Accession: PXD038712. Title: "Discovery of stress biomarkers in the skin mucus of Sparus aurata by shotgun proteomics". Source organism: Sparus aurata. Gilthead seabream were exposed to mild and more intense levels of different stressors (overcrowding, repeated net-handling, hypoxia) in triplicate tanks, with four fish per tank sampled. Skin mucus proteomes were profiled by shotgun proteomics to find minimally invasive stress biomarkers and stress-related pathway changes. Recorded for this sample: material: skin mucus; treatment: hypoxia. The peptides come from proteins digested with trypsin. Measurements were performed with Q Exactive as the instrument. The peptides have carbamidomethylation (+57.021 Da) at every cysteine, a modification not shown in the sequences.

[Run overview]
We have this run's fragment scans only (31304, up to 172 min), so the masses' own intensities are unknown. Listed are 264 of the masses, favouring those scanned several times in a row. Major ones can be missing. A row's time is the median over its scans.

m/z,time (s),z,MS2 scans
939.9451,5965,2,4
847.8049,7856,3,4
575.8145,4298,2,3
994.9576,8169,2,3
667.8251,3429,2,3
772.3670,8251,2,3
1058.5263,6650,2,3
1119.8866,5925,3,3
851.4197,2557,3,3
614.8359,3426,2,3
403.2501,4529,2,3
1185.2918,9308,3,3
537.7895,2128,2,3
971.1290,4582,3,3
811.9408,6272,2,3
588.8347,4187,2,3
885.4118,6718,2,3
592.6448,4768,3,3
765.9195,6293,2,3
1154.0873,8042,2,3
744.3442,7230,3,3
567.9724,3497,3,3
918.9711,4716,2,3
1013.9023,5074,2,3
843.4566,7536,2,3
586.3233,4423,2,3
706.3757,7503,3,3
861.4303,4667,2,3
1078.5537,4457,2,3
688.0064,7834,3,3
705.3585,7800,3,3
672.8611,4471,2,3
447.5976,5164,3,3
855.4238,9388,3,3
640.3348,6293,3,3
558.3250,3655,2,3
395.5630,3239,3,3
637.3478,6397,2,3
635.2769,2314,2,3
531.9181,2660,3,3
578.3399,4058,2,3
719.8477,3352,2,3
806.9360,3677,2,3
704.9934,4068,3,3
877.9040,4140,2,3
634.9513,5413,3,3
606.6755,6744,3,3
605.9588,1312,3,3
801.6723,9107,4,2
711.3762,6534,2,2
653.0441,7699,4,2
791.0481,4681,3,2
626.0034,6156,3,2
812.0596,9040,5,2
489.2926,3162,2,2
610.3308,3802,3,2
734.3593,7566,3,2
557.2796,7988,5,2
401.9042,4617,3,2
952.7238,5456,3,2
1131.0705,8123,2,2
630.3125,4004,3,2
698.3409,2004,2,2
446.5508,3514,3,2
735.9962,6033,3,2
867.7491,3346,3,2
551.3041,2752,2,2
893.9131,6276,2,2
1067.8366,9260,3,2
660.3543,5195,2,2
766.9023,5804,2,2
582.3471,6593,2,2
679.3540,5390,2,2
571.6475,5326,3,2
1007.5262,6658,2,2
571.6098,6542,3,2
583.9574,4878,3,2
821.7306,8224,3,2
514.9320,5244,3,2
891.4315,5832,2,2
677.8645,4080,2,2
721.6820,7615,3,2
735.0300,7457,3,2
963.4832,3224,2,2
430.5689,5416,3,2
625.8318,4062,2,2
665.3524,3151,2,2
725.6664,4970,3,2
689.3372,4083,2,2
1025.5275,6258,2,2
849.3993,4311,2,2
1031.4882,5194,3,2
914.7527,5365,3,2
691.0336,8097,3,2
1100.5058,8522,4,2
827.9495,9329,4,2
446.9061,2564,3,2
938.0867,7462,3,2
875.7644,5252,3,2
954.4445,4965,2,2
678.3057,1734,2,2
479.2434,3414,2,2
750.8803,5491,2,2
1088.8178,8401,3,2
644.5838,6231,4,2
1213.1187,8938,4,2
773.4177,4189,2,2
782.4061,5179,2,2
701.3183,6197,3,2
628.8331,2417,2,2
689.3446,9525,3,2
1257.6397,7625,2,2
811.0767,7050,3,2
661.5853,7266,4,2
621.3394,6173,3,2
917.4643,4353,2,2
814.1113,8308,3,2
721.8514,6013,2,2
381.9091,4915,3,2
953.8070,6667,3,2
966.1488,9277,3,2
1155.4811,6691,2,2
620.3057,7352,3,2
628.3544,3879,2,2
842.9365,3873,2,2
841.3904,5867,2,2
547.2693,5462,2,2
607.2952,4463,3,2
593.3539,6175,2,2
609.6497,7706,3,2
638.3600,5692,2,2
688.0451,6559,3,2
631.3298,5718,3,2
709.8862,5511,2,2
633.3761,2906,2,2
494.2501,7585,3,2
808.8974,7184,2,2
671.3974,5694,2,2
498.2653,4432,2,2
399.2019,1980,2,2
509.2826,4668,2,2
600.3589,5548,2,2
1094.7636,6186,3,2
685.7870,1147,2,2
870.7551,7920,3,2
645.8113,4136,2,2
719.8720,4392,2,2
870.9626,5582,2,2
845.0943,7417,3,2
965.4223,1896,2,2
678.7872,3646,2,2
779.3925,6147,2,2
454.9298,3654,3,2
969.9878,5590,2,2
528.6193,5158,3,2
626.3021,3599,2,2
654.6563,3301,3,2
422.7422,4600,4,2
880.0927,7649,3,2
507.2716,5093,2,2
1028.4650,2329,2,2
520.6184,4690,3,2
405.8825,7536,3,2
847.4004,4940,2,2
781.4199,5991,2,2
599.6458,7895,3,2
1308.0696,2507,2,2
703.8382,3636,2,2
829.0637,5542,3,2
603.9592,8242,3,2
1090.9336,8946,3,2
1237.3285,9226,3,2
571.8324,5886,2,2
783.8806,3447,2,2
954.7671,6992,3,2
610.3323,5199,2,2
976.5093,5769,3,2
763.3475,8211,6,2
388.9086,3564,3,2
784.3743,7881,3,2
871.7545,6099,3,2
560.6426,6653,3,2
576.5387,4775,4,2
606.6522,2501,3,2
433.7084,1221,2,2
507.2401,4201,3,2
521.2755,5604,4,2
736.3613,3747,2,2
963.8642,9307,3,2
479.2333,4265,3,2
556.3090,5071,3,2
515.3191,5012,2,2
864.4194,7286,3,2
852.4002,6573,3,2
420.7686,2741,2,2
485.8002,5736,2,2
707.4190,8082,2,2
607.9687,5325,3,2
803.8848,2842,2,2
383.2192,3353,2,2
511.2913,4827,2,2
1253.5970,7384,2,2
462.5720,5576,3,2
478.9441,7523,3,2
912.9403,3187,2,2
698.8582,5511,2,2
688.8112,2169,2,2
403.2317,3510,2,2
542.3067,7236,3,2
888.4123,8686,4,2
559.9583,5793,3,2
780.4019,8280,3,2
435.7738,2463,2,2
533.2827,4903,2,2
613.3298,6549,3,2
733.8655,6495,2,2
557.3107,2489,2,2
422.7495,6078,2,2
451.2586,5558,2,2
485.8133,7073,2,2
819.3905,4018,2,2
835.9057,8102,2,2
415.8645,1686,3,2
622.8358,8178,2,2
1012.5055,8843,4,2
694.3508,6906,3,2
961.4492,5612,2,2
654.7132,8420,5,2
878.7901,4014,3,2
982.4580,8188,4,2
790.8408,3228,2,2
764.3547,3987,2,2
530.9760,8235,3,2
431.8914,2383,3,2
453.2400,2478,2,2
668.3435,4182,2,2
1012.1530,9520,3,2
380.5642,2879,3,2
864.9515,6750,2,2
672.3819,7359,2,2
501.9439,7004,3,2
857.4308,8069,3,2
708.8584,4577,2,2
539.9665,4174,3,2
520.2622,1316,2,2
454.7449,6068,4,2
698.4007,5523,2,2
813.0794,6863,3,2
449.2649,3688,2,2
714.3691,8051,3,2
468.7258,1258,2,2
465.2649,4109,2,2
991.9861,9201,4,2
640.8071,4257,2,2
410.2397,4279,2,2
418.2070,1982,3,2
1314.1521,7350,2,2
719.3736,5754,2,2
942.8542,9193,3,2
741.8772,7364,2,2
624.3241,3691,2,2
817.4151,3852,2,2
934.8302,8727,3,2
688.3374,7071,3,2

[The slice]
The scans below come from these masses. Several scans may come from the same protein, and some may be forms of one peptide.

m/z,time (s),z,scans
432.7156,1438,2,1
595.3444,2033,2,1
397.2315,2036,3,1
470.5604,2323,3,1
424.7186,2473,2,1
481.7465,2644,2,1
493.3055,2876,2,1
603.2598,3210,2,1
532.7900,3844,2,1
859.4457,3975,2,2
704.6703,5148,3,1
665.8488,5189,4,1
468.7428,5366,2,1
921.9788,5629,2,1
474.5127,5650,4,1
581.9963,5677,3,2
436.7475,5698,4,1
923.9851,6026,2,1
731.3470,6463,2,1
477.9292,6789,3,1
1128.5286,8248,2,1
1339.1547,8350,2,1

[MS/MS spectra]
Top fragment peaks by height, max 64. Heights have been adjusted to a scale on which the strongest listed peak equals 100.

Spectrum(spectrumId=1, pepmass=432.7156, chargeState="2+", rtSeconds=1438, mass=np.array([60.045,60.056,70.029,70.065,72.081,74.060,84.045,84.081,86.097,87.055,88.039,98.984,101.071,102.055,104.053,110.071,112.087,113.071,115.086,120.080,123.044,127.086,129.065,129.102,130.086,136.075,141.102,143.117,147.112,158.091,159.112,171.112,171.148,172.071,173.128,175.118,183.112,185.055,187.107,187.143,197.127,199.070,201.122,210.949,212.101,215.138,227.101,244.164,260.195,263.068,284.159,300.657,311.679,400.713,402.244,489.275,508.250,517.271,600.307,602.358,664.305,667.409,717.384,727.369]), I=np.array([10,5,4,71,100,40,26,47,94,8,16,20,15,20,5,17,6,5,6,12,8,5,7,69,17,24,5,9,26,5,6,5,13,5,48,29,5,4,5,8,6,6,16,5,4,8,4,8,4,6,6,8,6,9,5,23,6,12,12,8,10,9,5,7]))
Hits: {"M[+15.9949]DLSQVR": 0.98}
Fragment ions: 60.045 immonium S, 72.081 immonium V, 84.045 immonium Q-NH3, 86.097 immonium L/I, 88.039 immonium D, 101.071 immonium Q, 104.053 immonium M, 112.087 immonium R-NH3, 158.091 y1-NH3, 175.118 y1, 199.070 b2-CH4SO, 263.068 b2, 400.713 prec-CH4SO^2, 402.244 y3, 489.275 y4, 602.358 y5, 717.384 y6

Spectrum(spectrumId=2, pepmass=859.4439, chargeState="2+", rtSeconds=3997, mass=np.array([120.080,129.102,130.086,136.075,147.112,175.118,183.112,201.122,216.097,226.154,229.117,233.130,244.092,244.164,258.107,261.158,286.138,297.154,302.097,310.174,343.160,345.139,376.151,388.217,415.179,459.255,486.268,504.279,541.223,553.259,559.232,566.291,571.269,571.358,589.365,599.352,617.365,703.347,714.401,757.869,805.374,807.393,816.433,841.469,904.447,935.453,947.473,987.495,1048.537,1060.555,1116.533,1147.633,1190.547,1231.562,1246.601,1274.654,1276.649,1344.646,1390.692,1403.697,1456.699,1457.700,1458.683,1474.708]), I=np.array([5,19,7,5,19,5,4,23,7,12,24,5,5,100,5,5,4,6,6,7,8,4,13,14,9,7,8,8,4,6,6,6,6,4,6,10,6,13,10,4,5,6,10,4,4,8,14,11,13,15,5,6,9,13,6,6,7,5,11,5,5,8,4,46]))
Hits: {"EVVNEVLQYREDPK": 0.99}
Fragment ions: 129.102 y1-H2O, 130.086 y1-NH3, 136.075 immonium Y, 147.112 y1, 201.122 a2, 216.097 internal NE-CO, 226.154 y2-H2O, 229.117 b2, 244.092 internal NE, 244.164 y2, 310.174 b3-H2O, 343.160 internal VNE, 504.279 internal VLQY, 553.259 b5-H2O, 571.269 b5, 807.393 y6, 935.453 y7, 1048.537 y8, 1276.649 y10, 1390.692 y11, 1456.699 b12-H2O, 1457.700 b12-H2O 13C, 1474.708 b12
Further peaks fit a co-eluting peptide: VEM[+15.9949]IDEGSEPEEVIK, 2+, precursor 860.40. Ions: 376.151 b3, 714.401 y6, 987.495 y9, 1116.533 y10, 1231.562 y11, 1344.646 y12

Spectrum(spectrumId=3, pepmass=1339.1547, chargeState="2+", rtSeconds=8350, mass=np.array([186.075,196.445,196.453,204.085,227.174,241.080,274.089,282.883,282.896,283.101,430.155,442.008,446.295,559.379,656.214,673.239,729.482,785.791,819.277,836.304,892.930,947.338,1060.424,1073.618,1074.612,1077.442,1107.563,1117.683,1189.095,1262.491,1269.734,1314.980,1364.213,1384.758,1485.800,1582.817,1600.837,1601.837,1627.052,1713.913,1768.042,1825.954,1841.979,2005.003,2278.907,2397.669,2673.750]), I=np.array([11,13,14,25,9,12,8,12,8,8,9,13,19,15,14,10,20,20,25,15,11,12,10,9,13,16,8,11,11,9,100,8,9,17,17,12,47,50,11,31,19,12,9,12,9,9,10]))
Hits: {"GNEEENYQIDTDPVTNEGILSVIK": 0.90}
Fragment ions: 227.174 internal IL, 283.101 b3-H2O, 430.155 b4, 446.295 y4, 559.379 y5, 656.214 b6-NH3, 673.239 b6, 729.482 y7, 819.277 b7-NH3, 836.304 b7, 947.338 b8-NH3, 1060.424 b9-NH3, 1073.618 y10, 1077.442 b9, 1189.095 y21^2, 1269.734 y12, 1384.758 y13, 1485.800 y14, 1582.817 y15-H2O, 1600.837 y15, 1601.837 y15 13C, 1713.913 y16, 1841.979 y17

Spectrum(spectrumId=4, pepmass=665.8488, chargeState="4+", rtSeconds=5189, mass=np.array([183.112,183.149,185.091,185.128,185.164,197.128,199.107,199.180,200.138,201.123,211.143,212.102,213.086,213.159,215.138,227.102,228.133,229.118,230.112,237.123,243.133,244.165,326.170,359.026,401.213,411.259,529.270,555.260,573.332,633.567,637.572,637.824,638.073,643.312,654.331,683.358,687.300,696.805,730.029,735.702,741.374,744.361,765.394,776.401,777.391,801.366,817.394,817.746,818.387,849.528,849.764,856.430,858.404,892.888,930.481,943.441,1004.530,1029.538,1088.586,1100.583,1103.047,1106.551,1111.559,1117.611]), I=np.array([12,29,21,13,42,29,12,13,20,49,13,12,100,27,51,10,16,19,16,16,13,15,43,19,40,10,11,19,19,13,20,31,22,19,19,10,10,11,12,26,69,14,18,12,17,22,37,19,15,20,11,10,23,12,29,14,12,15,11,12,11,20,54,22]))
Hits: {"LPDIPGVTRPLKPESSDNTNQPER": 0.90}
Fragment ions: 183.149 a2, 211.143 b2, 326.170 b3, 401.213 y3, 529.270 y4, 637.572 y23^4, 637.824 y23^4 13C, 638.073 y23^4 13C2, 643.312 y5, 687.300 y12^2, 741.374 y20^3, 744.361 y6, 849.764 y23^3, 858.404 y7, 1103.047 y20-NH3^2, 1111.559 y20^2

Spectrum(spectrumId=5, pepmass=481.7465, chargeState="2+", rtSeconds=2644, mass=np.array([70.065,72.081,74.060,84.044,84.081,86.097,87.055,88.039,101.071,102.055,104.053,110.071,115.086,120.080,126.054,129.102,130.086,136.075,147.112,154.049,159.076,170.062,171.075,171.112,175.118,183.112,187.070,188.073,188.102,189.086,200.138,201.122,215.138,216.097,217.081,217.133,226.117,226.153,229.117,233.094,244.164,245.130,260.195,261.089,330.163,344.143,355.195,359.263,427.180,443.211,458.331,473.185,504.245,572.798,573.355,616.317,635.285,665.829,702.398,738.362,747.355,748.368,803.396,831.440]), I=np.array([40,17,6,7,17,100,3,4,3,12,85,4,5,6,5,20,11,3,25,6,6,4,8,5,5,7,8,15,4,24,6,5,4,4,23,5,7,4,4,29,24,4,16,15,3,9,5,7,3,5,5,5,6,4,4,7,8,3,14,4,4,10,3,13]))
Hits: {"MEEDVVLK": 0.99}
Fragment ions: 72.081 immonium V, 84.044 immonium E-H2O, 84.081 immonium K-NH3, 86.097 immonium L/I, 88.039 immonium D, 102.055 immonium E, 104.053 immonium M, 129.102 y1-H2O, 130.086 y1-NH3, 147.112 y1, 233.094 a2, 260.195 y2, 261.089 b2, 344.143 internal EDV, 359.263 y3, 443.211 internal EDVV, 458.331 y4, 473.185 internal EEDV, 573.355 y5, 702.398 y6, 831.440 y7
Further peaks fit a co-eluting peptide: SELMMEPK, 2+, precursor 482.73. Ions: 217.081 b2, 244.164 y2, 330.163 b3, 504.245 y4, 635.285 y5, 748.368 y6

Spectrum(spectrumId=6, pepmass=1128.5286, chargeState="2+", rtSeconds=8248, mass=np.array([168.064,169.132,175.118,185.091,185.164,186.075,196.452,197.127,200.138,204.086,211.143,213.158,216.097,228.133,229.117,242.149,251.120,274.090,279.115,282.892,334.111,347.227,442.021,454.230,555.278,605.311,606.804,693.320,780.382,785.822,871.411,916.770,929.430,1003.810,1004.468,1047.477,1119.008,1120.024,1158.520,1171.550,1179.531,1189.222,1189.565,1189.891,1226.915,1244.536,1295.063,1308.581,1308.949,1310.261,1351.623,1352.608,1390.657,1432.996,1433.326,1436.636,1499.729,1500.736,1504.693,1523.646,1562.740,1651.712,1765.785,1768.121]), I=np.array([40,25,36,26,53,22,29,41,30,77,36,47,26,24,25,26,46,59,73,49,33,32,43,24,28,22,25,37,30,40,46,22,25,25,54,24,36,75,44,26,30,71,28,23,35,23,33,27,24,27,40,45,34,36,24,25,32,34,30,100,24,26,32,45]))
Hits: {"MFVNLQSQECDWEEITVK": 0.90}
Fragment ions: 251.120 a2, 279.115 b2, 347.227 y3, 605.311 b5, 1120.024 prec-NH3^2, 1179.531 y9, 1308.581 y10, 1436.636 y11, 1523.646 y12, 1651.712 y13

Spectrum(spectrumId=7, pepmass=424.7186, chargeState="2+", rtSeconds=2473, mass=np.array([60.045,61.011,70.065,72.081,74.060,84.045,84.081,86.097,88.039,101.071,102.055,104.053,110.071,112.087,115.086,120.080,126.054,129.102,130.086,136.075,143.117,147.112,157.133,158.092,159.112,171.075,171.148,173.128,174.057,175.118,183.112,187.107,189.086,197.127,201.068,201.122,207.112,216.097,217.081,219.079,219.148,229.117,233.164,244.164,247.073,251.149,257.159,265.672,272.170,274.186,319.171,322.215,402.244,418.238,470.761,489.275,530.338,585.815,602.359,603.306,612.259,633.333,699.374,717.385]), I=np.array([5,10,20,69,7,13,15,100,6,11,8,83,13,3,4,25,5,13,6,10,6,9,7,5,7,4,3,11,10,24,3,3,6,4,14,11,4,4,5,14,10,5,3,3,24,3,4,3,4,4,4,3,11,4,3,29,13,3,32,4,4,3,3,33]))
Compared with scan 1, the neutral mass is about 15.99 Da lighter. Recurring here: scan 1's y1, y3, y4, y5 and y6. Moved by the same mass: that scan's b2 to 247.073.
Hits: {"MDLSQVR": 0.98}
Fragment ions: 60.045 immonium S, 72.081 immonium V, 84.045 immonium Q-NH3, 86.097 immonium L/I, 88.039 immonium D, 101.071 immonium Q, 104.053 immonium M, 112.087 immonium R-NH3, 158.092 y1-NH3, 173.128 internal LS-CO, 175.118 y1, 183.112 internal LS-H2O, 201.122 internal LS, 216.097 internal SQ, 219.079 a2, 229.117 internal DL, 247.073 b2, 257.159 y2-NH3, 274.186 y2, 402.244 y3, 489.275 y4, 602.359 y5, 699.374 y6-H2O, 717.385 y6

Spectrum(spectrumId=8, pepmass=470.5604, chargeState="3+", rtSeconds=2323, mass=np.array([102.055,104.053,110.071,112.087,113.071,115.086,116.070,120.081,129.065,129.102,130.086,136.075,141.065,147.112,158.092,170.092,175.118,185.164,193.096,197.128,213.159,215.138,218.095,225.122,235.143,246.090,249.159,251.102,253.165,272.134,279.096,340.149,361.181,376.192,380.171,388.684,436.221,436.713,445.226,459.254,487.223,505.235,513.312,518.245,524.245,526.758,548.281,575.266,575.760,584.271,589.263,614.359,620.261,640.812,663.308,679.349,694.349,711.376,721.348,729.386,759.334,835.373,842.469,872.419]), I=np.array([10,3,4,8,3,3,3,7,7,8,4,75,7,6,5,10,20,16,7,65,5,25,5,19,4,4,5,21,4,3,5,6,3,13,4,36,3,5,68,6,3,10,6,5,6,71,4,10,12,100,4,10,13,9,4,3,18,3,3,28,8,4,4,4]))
Hits: {"ELDYIRDESNR": 0.99}
Fragment ions: 102.055 a1, 112.087 immonium R-NH3, 136.075 immonium Y, 158.092 y1-NH3, 175.118 y1, 215.138 a2, 225.122 b2-H2O, 251.102 internal DY-CO, 272.134 y2-NH3, 279.096 internal DY, 340.149 b3-H2O, 376.192 y3, 380.171 y6-NH3^2, 388.684 y6^2, 436.221 y7-H2O^2, 436.713 y7-NH3^2, 445.226 y7^2, 487.223 y4-H2O, 505.235 y4, 518.245 y8-NH3^2, 526.758 y8^2, 548.281 internal DYIR, 575.266 y9-H2O^2, 575.760 y9-NH3^2, 584.271 y9^2, 620.261 y5, 640.812 y10^2, 759.334 y6-NH3, 872.419 y7-NH3

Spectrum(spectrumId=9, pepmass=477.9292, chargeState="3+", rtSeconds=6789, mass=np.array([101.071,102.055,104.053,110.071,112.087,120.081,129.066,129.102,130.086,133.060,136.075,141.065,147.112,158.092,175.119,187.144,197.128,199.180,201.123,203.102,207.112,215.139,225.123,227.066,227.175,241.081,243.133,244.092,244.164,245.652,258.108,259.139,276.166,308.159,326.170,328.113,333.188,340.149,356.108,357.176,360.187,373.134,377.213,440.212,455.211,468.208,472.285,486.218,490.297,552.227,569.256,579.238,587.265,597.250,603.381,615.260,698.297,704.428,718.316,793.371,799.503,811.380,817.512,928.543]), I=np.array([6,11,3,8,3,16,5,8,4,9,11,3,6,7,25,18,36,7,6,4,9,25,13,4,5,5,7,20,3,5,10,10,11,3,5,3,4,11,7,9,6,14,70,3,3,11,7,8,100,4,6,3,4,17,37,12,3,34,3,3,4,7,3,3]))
Hits: {"ELDQELTILTTR": 0.99}
Fragment ions: 101.071 immonium Q, 102.055 a1, 112.087 immonium R-NH3, 158.092 y1-NH3, 175.119 y1, 199.180 internal IL-CO, 203.102 internal TT, 215.139 a2, 225.123 b2-H2O, 227.175 internal IL, 243.133 b2, 244.092 internal DQ, 245.652 y4^2, 258.108 internal QE, 259.139 y2-NH3, 276.166 y2, 340.149 b3-H2O, 357.176 internal LDQ, 360.187 y3-NH3, 373.134 internal DQE, 377.213 y3, 468.208 b4-H2O, 472.285 y4-H2O, 486.218 b4, 490.297 y4, 587.265 a5, 597.250 b5-H2O, 603.381 y5, 615.260 b5, 704.428 y6, 799.503 y7-H2O, 811.380 b7-H2O, 817.512 y7, 928.543 y8-H2O

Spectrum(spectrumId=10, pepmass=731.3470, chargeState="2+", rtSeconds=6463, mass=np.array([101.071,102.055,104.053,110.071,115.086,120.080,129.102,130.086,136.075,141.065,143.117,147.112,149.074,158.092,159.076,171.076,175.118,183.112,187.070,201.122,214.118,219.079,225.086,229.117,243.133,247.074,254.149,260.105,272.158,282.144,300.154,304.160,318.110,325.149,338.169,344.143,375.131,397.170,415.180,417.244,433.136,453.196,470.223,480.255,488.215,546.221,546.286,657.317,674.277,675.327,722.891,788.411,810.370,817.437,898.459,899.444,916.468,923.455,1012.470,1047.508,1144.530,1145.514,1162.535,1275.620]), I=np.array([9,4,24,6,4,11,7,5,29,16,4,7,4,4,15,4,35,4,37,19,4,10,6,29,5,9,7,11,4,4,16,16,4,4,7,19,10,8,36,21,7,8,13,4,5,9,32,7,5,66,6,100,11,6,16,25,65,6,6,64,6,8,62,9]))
Hits: {"ADLDMQLEELER": 0.99}
Fragment ions: 101.071 immonium Q, 102.055 immonium E, 104.053 immonium M, 158.092 y1-NH3, 159.076 a2, 175.118 y1, 187.070 b2, 201.122 internal DL-CO, 219.079 internal DM-CO, 229.117 internal DL, 243.133 internal LE, 247.074 internal DM, 260.105 internal MQ, 272.158 a3, 282.144 b3-H2O, 300.154 b3, 304.160 y2, 344.143 internal DLD, 375.131 internal DMQ, 397.170 b4-H2O, 415.180 b4, 417.244 y3, 488.215 internal LDMQ, 546.221 b5, 546.286 y4, 657.317 y5-H2O, 674.277 b6, 675.327 y5, 788.411 y6, 898.459 y7-H2O, 899.444 y7-NH3, 916.468 y7, 1047.508 y8, 1144.530 y9-H2O, 1145.514 y9-NH3, 1162.535 y9, 1275.620 y10
Further peaks fit a co-eluting peptide: VGSHVTGGDIYGMVNENSLIK, 3+, precursor 730.70. Ions: 147.112 y1, 480.255 b5, 810.370 b9, 817.437 y7, 923.455 b10

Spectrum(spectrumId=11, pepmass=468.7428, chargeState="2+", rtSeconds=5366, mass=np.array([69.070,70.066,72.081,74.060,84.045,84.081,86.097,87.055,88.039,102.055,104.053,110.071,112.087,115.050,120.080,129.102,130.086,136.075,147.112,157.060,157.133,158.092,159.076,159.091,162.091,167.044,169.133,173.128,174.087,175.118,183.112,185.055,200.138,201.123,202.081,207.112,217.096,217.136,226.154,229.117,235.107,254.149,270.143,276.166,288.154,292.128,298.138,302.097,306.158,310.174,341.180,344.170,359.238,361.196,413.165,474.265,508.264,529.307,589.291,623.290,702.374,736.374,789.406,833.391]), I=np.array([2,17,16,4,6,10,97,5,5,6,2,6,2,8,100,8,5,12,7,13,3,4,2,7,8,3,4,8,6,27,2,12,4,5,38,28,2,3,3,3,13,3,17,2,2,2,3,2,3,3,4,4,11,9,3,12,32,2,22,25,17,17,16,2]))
Hits: {"FSIDDALR": 0.99}
Fragment ions: 86.097 immonium L/I, 88.039 immonium D, 112.087 immonium R-NH3, 120.080 immonium F, 158.092 y1-NH3, 173.128 internal SI-CO, 175.118 y1, 183.112 internal SI-H2O, 201.123 internal SI, 207.112 a2, 217.096 b2-H2O, 229.117 internal ID, 235.107 b2, 302.097 internal DDA, 359.238 y3, 474.265 y4, 589.291 y5, 702.374 y6, 789.406 y7

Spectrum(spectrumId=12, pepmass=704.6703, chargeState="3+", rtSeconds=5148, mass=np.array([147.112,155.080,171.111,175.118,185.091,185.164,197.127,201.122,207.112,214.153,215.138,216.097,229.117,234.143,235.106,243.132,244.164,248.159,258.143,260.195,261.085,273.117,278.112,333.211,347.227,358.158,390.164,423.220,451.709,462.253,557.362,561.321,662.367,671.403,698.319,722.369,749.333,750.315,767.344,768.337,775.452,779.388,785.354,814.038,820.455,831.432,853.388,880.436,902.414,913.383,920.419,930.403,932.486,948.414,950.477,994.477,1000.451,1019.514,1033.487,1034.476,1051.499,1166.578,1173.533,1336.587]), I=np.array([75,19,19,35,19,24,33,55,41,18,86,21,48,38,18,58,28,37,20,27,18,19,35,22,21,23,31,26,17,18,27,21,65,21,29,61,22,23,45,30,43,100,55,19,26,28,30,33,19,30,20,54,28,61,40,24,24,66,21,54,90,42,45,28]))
Hits: {"QIHDGFSYIGNTGPYEVSK": 0.99}
Fragment ions: 147.112 y1, 214.153 a2, 234.143 y2, 273.117 internal GNT, 333.211 y3, 390.164 internal PYE, 462.253 y4, 698.319 b6, 722.369 y6, 767.344 b7-H2O, 779.388 y7, 785.354 b7, 880.436 y8, 920.419 a8, 930.403 b8-H2O, 948.414 b8, 994.477 y9, 1033.487 y10-H2O, 1034.476 y10-NH3, 1051.499 y10

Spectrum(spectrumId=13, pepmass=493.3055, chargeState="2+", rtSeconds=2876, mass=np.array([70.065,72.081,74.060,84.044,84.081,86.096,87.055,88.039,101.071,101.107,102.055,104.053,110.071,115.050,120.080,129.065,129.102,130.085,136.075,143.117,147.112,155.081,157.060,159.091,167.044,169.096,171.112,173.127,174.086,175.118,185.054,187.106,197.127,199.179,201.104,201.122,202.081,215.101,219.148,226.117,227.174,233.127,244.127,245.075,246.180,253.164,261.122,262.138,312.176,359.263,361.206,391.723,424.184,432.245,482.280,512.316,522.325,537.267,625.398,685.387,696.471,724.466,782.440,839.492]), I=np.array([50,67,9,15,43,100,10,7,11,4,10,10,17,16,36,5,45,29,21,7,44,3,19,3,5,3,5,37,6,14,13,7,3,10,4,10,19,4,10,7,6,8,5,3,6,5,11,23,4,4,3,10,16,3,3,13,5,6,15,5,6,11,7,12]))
Hits: {"LRIEIVDK": 0.98}
Fragment ions: 72.081 immonium V, 84.044 immonium E-H2O, 84.081 immonium K-NH3, 86.096 immonium L/I, 88.039 immonium D, 101.107 immonium K, 102.055 immonium E, 129.102 y1-H2O, 130.085 y1-NH3, 147.112 y1, 244.127 y2-H2O, 253.164 b2-NH3, 262.138 y2, 361.206 y3, 512.316 b4, 625.398 b5, 696.471 a6, 724.466 b6, 839.492 b7

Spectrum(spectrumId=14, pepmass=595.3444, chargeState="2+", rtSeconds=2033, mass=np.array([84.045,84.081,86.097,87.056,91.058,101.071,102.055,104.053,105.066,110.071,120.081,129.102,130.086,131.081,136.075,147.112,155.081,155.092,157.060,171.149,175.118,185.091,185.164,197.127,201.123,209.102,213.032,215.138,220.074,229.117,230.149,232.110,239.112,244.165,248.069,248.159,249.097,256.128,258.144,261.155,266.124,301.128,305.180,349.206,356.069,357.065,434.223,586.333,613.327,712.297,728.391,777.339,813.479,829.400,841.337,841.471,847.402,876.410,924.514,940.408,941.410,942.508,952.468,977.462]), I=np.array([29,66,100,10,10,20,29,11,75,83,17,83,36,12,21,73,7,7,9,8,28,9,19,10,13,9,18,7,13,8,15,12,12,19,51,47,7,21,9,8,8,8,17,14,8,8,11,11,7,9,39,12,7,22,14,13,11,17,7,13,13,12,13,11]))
Hits: {"LRSEIEITTK": 0.90}
Fragment ions: 84.045 immonium E-H2O, 84.081 immonium K-NH3, 86.097 immonium L/I, 102.055 immonium E, 129.102 y1-H2O, 130.086 y1-NH3, 147.112 y1, 230.149 y2-H2O, 248.159 y2, 349.206 y3, 586.333 prec-H2O^2, 728.391 b6, 813.479 a7, 841.471 b7, 924.514 b8-H2O

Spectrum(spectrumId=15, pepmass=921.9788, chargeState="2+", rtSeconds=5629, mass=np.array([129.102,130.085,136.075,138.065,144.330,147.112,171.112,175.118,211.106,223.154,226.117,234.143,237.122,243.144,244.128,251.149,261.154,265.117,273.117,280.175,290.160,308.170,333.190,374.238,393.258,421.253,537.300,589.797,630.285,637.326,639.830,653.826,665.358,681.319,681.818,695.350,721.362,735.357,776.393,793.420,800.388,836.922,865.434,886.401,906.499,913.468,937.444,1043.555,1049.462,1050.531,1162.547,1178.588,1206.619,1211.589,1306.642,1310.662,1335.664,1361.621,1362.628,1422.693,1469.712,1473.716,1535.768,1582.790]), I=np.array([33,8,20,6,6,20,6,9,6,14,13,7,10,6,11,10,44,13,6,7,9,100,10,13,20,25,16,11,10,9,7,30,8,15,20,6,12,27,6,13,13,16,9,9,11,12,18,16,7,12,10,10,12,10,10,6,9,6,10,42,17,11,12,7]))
Hits: {"LGHISEYHLQQYINK": 0.99}
Fragment ions: 129.102 y1-H2O, 130.085 y1-NH3, 136.075 immonium Y, 147.112 y1, 171.112 b2, 223.154 internal HI-CO, 243.144 y2-H2O, 244.128 y2-NH3, 251.149 internal HI, 261.154 y2, 280.175 a3, 290.160 b3-H2O, 308.170 b3, 374.238 y3, 393.258 a4, 421.253 b4, 537.300 y4, 589.797 b10^2, 637.326 b6, 653.826 b11^2, 665.358 y5, 735.357 b12^2, 776.393 y6-NH3, 793.420 y6, 800.388 b7, 836.922 y13^2, 865.434 y14^2, 906.499 y7, 913.468 prec-NH3^2, 937.444 b8, 1043.555 y8, 1050.531 b9, 1178.588 b10, 1206.619 y9, 1306.642 b11, 1335.664 y10, 1422.693 y11, 1469.712 b12, 1535.768 y12, 1582.790 b13

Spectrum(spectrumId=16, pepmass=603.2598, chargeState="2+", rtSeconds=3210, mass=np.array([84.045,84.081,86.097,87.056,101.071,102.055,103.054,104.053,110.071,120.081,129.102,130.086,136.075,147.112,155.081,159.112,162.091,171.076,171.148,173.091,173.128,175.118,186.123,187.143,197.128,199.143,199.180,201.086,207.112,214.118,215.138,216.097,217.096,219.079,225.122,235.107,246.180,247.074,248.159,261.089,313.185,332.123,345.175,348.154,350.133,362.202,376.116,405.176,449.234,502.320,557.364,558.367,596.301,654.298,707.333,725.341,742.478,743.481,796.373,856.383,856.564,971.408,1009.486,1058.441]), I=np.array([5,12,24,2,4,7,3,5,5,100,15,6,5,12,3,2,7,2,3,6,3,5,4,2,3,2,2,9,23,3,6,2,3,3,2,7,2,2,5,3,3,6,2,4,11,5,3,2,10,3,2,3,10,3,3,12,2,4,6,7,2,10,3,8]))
Hits: {"FSDMEFSNTK": 0.99}
Fragment ions: 84.045 immonium E-H2O, 84.081 immonium K-NH3, 87.056 immonium N, 102.055 immonium E, 104.053 immonium M, 120.081 immonium F, 129.102 y1-H2O, 130.086 y1-NH3, 147.112 y1, 207.112 a2, 216.097 internal NT, 217.096 b2-H2O, 219.079 internal DM-CO, 235.107 b2, 247.074 internal DM, 248.159 y2, 261.089 internal ME, 332.123 b3-H2O, 345.175 y3-NH3, 350.133 b3, 362.202 y3, 376.116 internal DME, 449.234 y4, 596.301 y5, 707.333 y6-H2O, 725.341 y6, 856.383 y7, 971.408 y8, 1058.441 y9

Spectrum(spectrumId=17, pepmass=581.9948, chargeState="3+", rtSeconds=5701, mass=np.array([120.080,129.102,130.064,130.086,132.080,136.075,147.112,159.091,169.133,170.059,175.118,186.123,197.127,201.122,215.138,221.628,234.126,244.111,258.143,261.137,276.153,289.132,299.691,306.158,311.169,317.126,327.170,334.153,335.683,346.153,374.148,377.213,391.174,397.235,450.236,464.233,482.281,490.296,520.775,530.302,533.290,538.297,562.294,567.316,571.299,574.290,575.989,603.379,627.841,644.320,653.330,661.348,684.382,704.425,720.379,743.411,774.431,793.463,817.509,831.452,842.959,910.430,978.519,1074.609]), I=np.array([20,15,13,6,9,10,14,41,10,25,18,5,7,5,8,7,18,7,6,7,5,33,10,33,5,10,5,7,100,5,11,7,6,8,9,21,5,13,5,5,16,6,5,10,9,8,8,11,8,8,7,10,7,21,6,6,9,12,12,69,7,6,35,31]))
Against scan 9, this peptide measures about 312.20 Da heavier. Recurring here: that scan's y1, y3, y4, y5, y6 and y7.
Hits: {"RRELDQELTILTTR": 0.99}
Fragment ions: 175.118 y1, 221.628 b3^2, 327.170 b5-NH3^2, 335.683 b5^2, 377.213 y3, 464.233 b7^2, 490.296 y4, 520.775 b8^2, 562.294 b9-H2O^2, 571.299 b9^2, 575.989 prec-H2O^3, 603.379 y5, 627.841 b10^2, 653.330 b5-NH3, 684.382 b11^2, 704.425 y6, 817.509 y7, 910.430 b7-NH3, 1074.609 y9
Further peaks fit a co-eluting peptide: WFGLQGTVEK, 2+, precursor 582.81. Ions: 147.112 y1, 276.153 y2, 334.153 b2, 391.174 b3, 533.290 y5, 661.348 y6, 774.431 y7, 831.452 y8, 978.519 y9

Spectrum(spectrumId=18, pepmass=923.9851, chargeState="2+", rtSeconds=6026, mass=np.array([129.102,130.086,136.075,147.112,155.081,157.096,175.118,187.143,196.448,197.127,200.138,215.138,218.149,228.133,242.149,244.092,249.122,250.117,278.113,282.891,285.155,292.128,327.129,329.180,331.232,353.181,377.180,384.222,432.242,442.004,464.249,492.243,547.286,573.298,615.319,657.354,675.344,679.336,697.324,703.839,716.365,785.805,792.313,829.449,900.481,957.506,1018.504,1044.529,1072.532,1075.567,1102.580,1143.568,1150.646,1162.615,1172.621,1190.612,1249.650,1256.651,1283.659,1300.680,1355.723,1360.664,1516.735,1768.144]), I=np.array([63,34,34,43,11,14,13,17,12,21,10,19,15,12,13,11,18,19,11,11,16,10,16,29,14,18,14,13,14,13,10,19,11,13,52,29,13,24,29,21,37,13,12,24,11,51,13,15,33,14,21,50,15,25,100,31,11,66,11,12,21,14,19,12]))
Hits: {"TLNYVLADGALTPTQGGR": 0.99}
Fragment ions: 136.075 immonium Y, 175.118 y1, 187.143 a2, 197.127 b2-H2O, 215.138 b2, 242.149 internal GAL, 244.092 internal ADG, 329.180 b3, 377.180 internal NYV, 464.249 a4, 492.243 b4, 573.298 b5-H2O, 615.319 y6, 716.365 y7, 829.449 y8, 900.481 y9, 957.506 y10, 1072.532 y11, 1143.568 y12, 1256.651 y13, 1355.723 y14

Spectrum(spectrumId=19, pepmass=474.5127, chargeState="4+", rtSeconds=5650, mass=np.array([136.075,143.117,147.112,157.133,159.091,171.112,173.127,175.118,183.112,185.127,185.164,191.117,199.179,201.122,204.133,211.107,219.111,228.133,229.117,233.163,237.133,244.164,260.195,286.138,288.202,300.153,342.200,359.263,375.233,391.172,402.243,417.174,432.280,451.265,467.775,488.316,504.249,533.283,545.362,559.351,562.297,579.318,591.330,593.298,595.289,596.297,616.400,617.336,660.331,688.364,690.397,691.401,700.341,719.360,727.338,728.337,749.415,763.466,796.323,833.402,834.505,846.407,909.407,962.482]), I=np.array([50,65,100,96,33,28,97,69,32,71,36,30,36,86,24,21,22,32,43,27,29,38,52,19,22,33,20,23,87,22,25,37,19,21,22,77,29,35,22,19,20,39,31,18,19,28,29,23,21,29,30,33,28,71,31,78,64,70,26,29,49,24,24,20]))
Compared with scan 5, the neutral mass is about 932.54 Da heavier. Recurring here: scan 5's y1, y2 and y3.
Hits: {"IVHQEVVKMEEDVVLK": 0.90}
Fragment ions: 147.112 y1, 185.164 a2, 260.195 y2, 359.263 y3, 962.482 y8
Further peaks fit a co-eluting peptide: IAFAITAIK, 2+, precursor 474.30. Ions: 185.127 b2, 432.280 y4, 545.362 y5, 616.400 y6, 763.466 y7, 834.505 y8

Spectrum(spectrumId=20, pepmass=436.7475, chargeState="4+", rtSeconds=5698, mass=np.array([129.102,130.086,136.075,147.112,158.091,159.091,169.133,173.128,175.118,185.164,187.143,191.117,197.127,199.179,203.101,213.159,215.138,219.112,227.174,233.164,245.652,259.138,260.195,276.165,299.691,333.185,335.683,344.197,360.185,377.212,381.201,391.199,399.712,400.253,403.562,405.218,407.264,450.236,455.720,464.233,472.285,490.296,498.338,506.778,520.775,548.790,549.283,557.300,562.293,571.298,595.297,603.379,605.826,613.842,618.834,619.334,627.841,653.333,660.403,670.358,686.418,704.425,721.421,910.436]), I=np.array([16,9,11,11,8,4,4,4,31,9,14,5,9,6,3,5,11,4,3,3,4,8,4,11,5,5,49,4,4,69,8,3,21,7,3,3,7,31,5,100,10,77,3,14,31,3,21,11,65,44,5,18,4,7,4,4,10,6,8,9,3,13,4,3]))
The same neutral mass as scan 17, in a different charge state and at about the same time. Shared peaks include that scan's b8^2, b9^2, b10^2, y1, y3, y4, y5 and y6.
Hits: {"RRELDQELTILTTR": 0.99}
Fragment ions: 158.091 y1-NH3, 175.118 y1, 187.143 internal LT-CO, 197.127 internal LT-H2O, 199.179 internal IL-CO, 203.101 internal TT, 215.138 internal LT, 227.174 internal IL, 245.652 y4^2, 259.138 y2-NH3, 276.165 y2, 335.683 b5^2, 360.185 y3-NH3, 377.212 y3, 381.201 b9^3, 391.199 b6-NH3^2, 399.712 b6^2, 400.253 y7-H2O^2, 455.720 b7-NH3^2, 464.233 b7^2, 472.285 y4-H2O, 490.296 y4, 520.775 b8^2, 562.293 b9-H2O^2, 571.298 b9^2, 603.379 y5, 618.834 b10-H2O^2, 619.334 b10-H2O^2 13C, 627.841 b10^2, 653.333 b5-NH3, 670.358 b5, 686.418 y6-H2O, 704.425 y6, 910.436 b7-NH3

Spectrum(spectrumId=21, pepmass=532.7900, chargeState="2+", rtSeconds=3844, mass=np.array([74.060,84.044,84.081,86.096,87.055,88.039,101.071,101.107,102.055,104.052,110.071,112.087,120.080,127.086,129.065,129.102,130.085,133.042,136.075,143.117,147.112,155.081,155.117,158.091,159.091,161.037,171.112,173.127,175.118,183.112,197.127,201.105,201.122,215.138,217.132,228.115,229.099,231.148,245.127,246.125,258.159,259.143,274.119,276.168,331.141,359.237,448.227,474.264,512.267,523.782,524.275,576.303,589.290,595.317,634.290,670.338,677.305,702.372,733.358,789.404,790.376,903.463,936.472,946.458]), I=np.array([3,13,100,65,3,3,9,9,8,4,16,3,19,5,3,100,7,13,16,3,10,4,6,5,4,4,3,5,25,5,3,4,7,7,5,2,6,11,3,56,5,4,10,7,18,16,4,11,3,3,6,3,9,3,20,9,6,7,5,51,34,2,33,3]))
Relative to scan 11, the neutral mass is about 128.09 Da heavier. Shared peaks include scan 11's y1, y3, y4, y5, y6 and y7.
Hits: {"KFSIDDALR": 0.99}
Fragment ions: 84.081 immonium K-NH3, 86.096 immonium L/I, 88.039 immonium D, 101.107 a1, 112.087 immonium R-NH3, 120.080 immonium F, 158.091 y1-NH3, 175.118 y1, 258.159 b2-H2O, 259.143 b2-NH3, 276.168 b2, 359.237 y3, 474.264 y4, 523.782 prec-H2O^2, 524.275 prec-NH3^2, 589.290 y5, 702.372 y6, 789.404 y7, 936.472 y8

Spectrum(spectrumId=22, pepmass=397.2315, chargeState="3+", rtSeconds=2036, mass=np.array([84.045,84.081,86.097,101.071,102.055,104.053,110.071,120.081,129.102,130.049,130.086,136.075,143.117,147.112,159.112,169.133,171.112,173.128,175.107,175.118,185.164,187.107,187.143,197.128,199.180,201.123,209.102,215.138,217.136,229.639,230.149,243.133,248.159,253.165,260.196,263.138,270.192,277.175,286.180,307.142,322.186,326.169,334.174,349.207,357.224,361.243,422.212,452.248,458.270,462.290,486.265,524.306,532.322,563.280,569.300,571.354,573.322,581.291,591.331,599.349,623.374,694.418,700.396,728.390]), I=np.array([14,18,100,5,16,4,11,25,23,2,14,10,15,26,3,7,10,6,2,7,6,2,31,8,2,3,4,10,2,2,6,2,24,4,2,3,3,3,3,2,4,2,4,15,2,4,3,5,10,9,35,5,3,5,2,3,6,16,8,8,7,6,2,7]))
The same neutral mass as scan 14, at another charge and at about the same time. The peaks in common include scan 14's b6, y1, y2 and y3.
Hits: {"LRSEIEITTK": 0.99}
Fragment ions: 84.045 immonium E-H2O, 84.081 immonium K-NH3, 86.097 immonium L/I, 102.055 immonium E, 129.102 y1-H2O, 130.086 y1-NH3, 147.112 y1, 175.107 y3^2, 187.143 internal IT-CO, 197.128 internal IT-H2O, 215.138 internal IT, 230.149 y2-H2O, 243.133 internal EI, 248.159 y2, 253.165 b2-NH3, 270.192 b2, 349.207 y3, 357.224 b3, 458.270 a4, 462.290 y4, 486.265 b4, 571.354 a5, 573.322 y5-H2O, 591.331 y5, 599.349 b5, 700.396 a6, 728.390 b6

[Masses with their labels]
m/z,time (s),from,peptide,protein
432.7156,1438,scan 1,M[+15.9949]DLSQVR,PPL
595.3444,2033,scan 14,LRSEIEITTK,PPL
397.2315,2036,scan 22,LRSEIEITTK,PPL
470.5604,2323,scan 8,ELDYIRDESNR,PPL
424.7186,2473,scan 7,MDLSQVR,PPL
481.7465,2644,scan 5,MEEDVVLK,PPL
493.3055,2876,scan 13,LRIEIVDK,PPL
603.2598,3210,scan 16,FSDMEFSNTK,PPL
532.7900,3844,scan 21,KFSIDDALR,PPL
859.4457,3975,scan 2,EVVNEVLQYREDPK,PPL
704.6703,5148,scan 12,QIHDGFSYIGNTGPYEVSK,TSNAX
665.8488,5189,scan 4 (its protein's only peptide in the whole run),LPDIPGVTRPLKPESSDNTNQPER,Eukaryotic translation initiation factor 4E binding protein 1 (A0A671XAN8) (rests on one peptide)
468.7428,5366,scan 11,FSIDDALR,PPL
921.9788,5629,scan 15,LGHISEYHLQQYINK,PPL
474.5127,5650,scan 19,IVHQEVVKMEEDVVLK,PPL
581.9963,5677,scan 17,RRELDQELTILTTR,PPL
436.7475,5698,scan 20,RRELDQELTILTTR,PPL
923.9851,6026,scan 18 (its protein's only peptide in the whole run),TLNYVLADGALTPTQGGR,TAB1 (rests on one peptide)
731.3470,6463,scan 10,ADLDMQLEELER,PPL
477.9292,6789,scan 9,ELDQELTILTTR,PPL
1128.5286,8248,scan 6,MFVNLQSQECDWEEITVK,PPL
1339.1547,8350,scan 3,GNEEENYQIDTDPVTNEGILSVIK,"Cadherin 26, tandem duplicate 1 (A0A671W4A9)"

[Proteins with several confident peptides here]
- Scans 1, 2, 5, 6, 7, 8, 9, 10, 11, 13, 14, 15, 16, 17, 19, 20, 21 and 22: 15 peptides of Periplakin (PPL, A0A671V0I1). These scans cover residues 1252-1259, 1291-1304, 1342-1348, 1351-1366, 1398-1409, 1532-1555, 1559-1569, 1584-1593, 1686-1703 and 1720-1743 of its 1758 residues.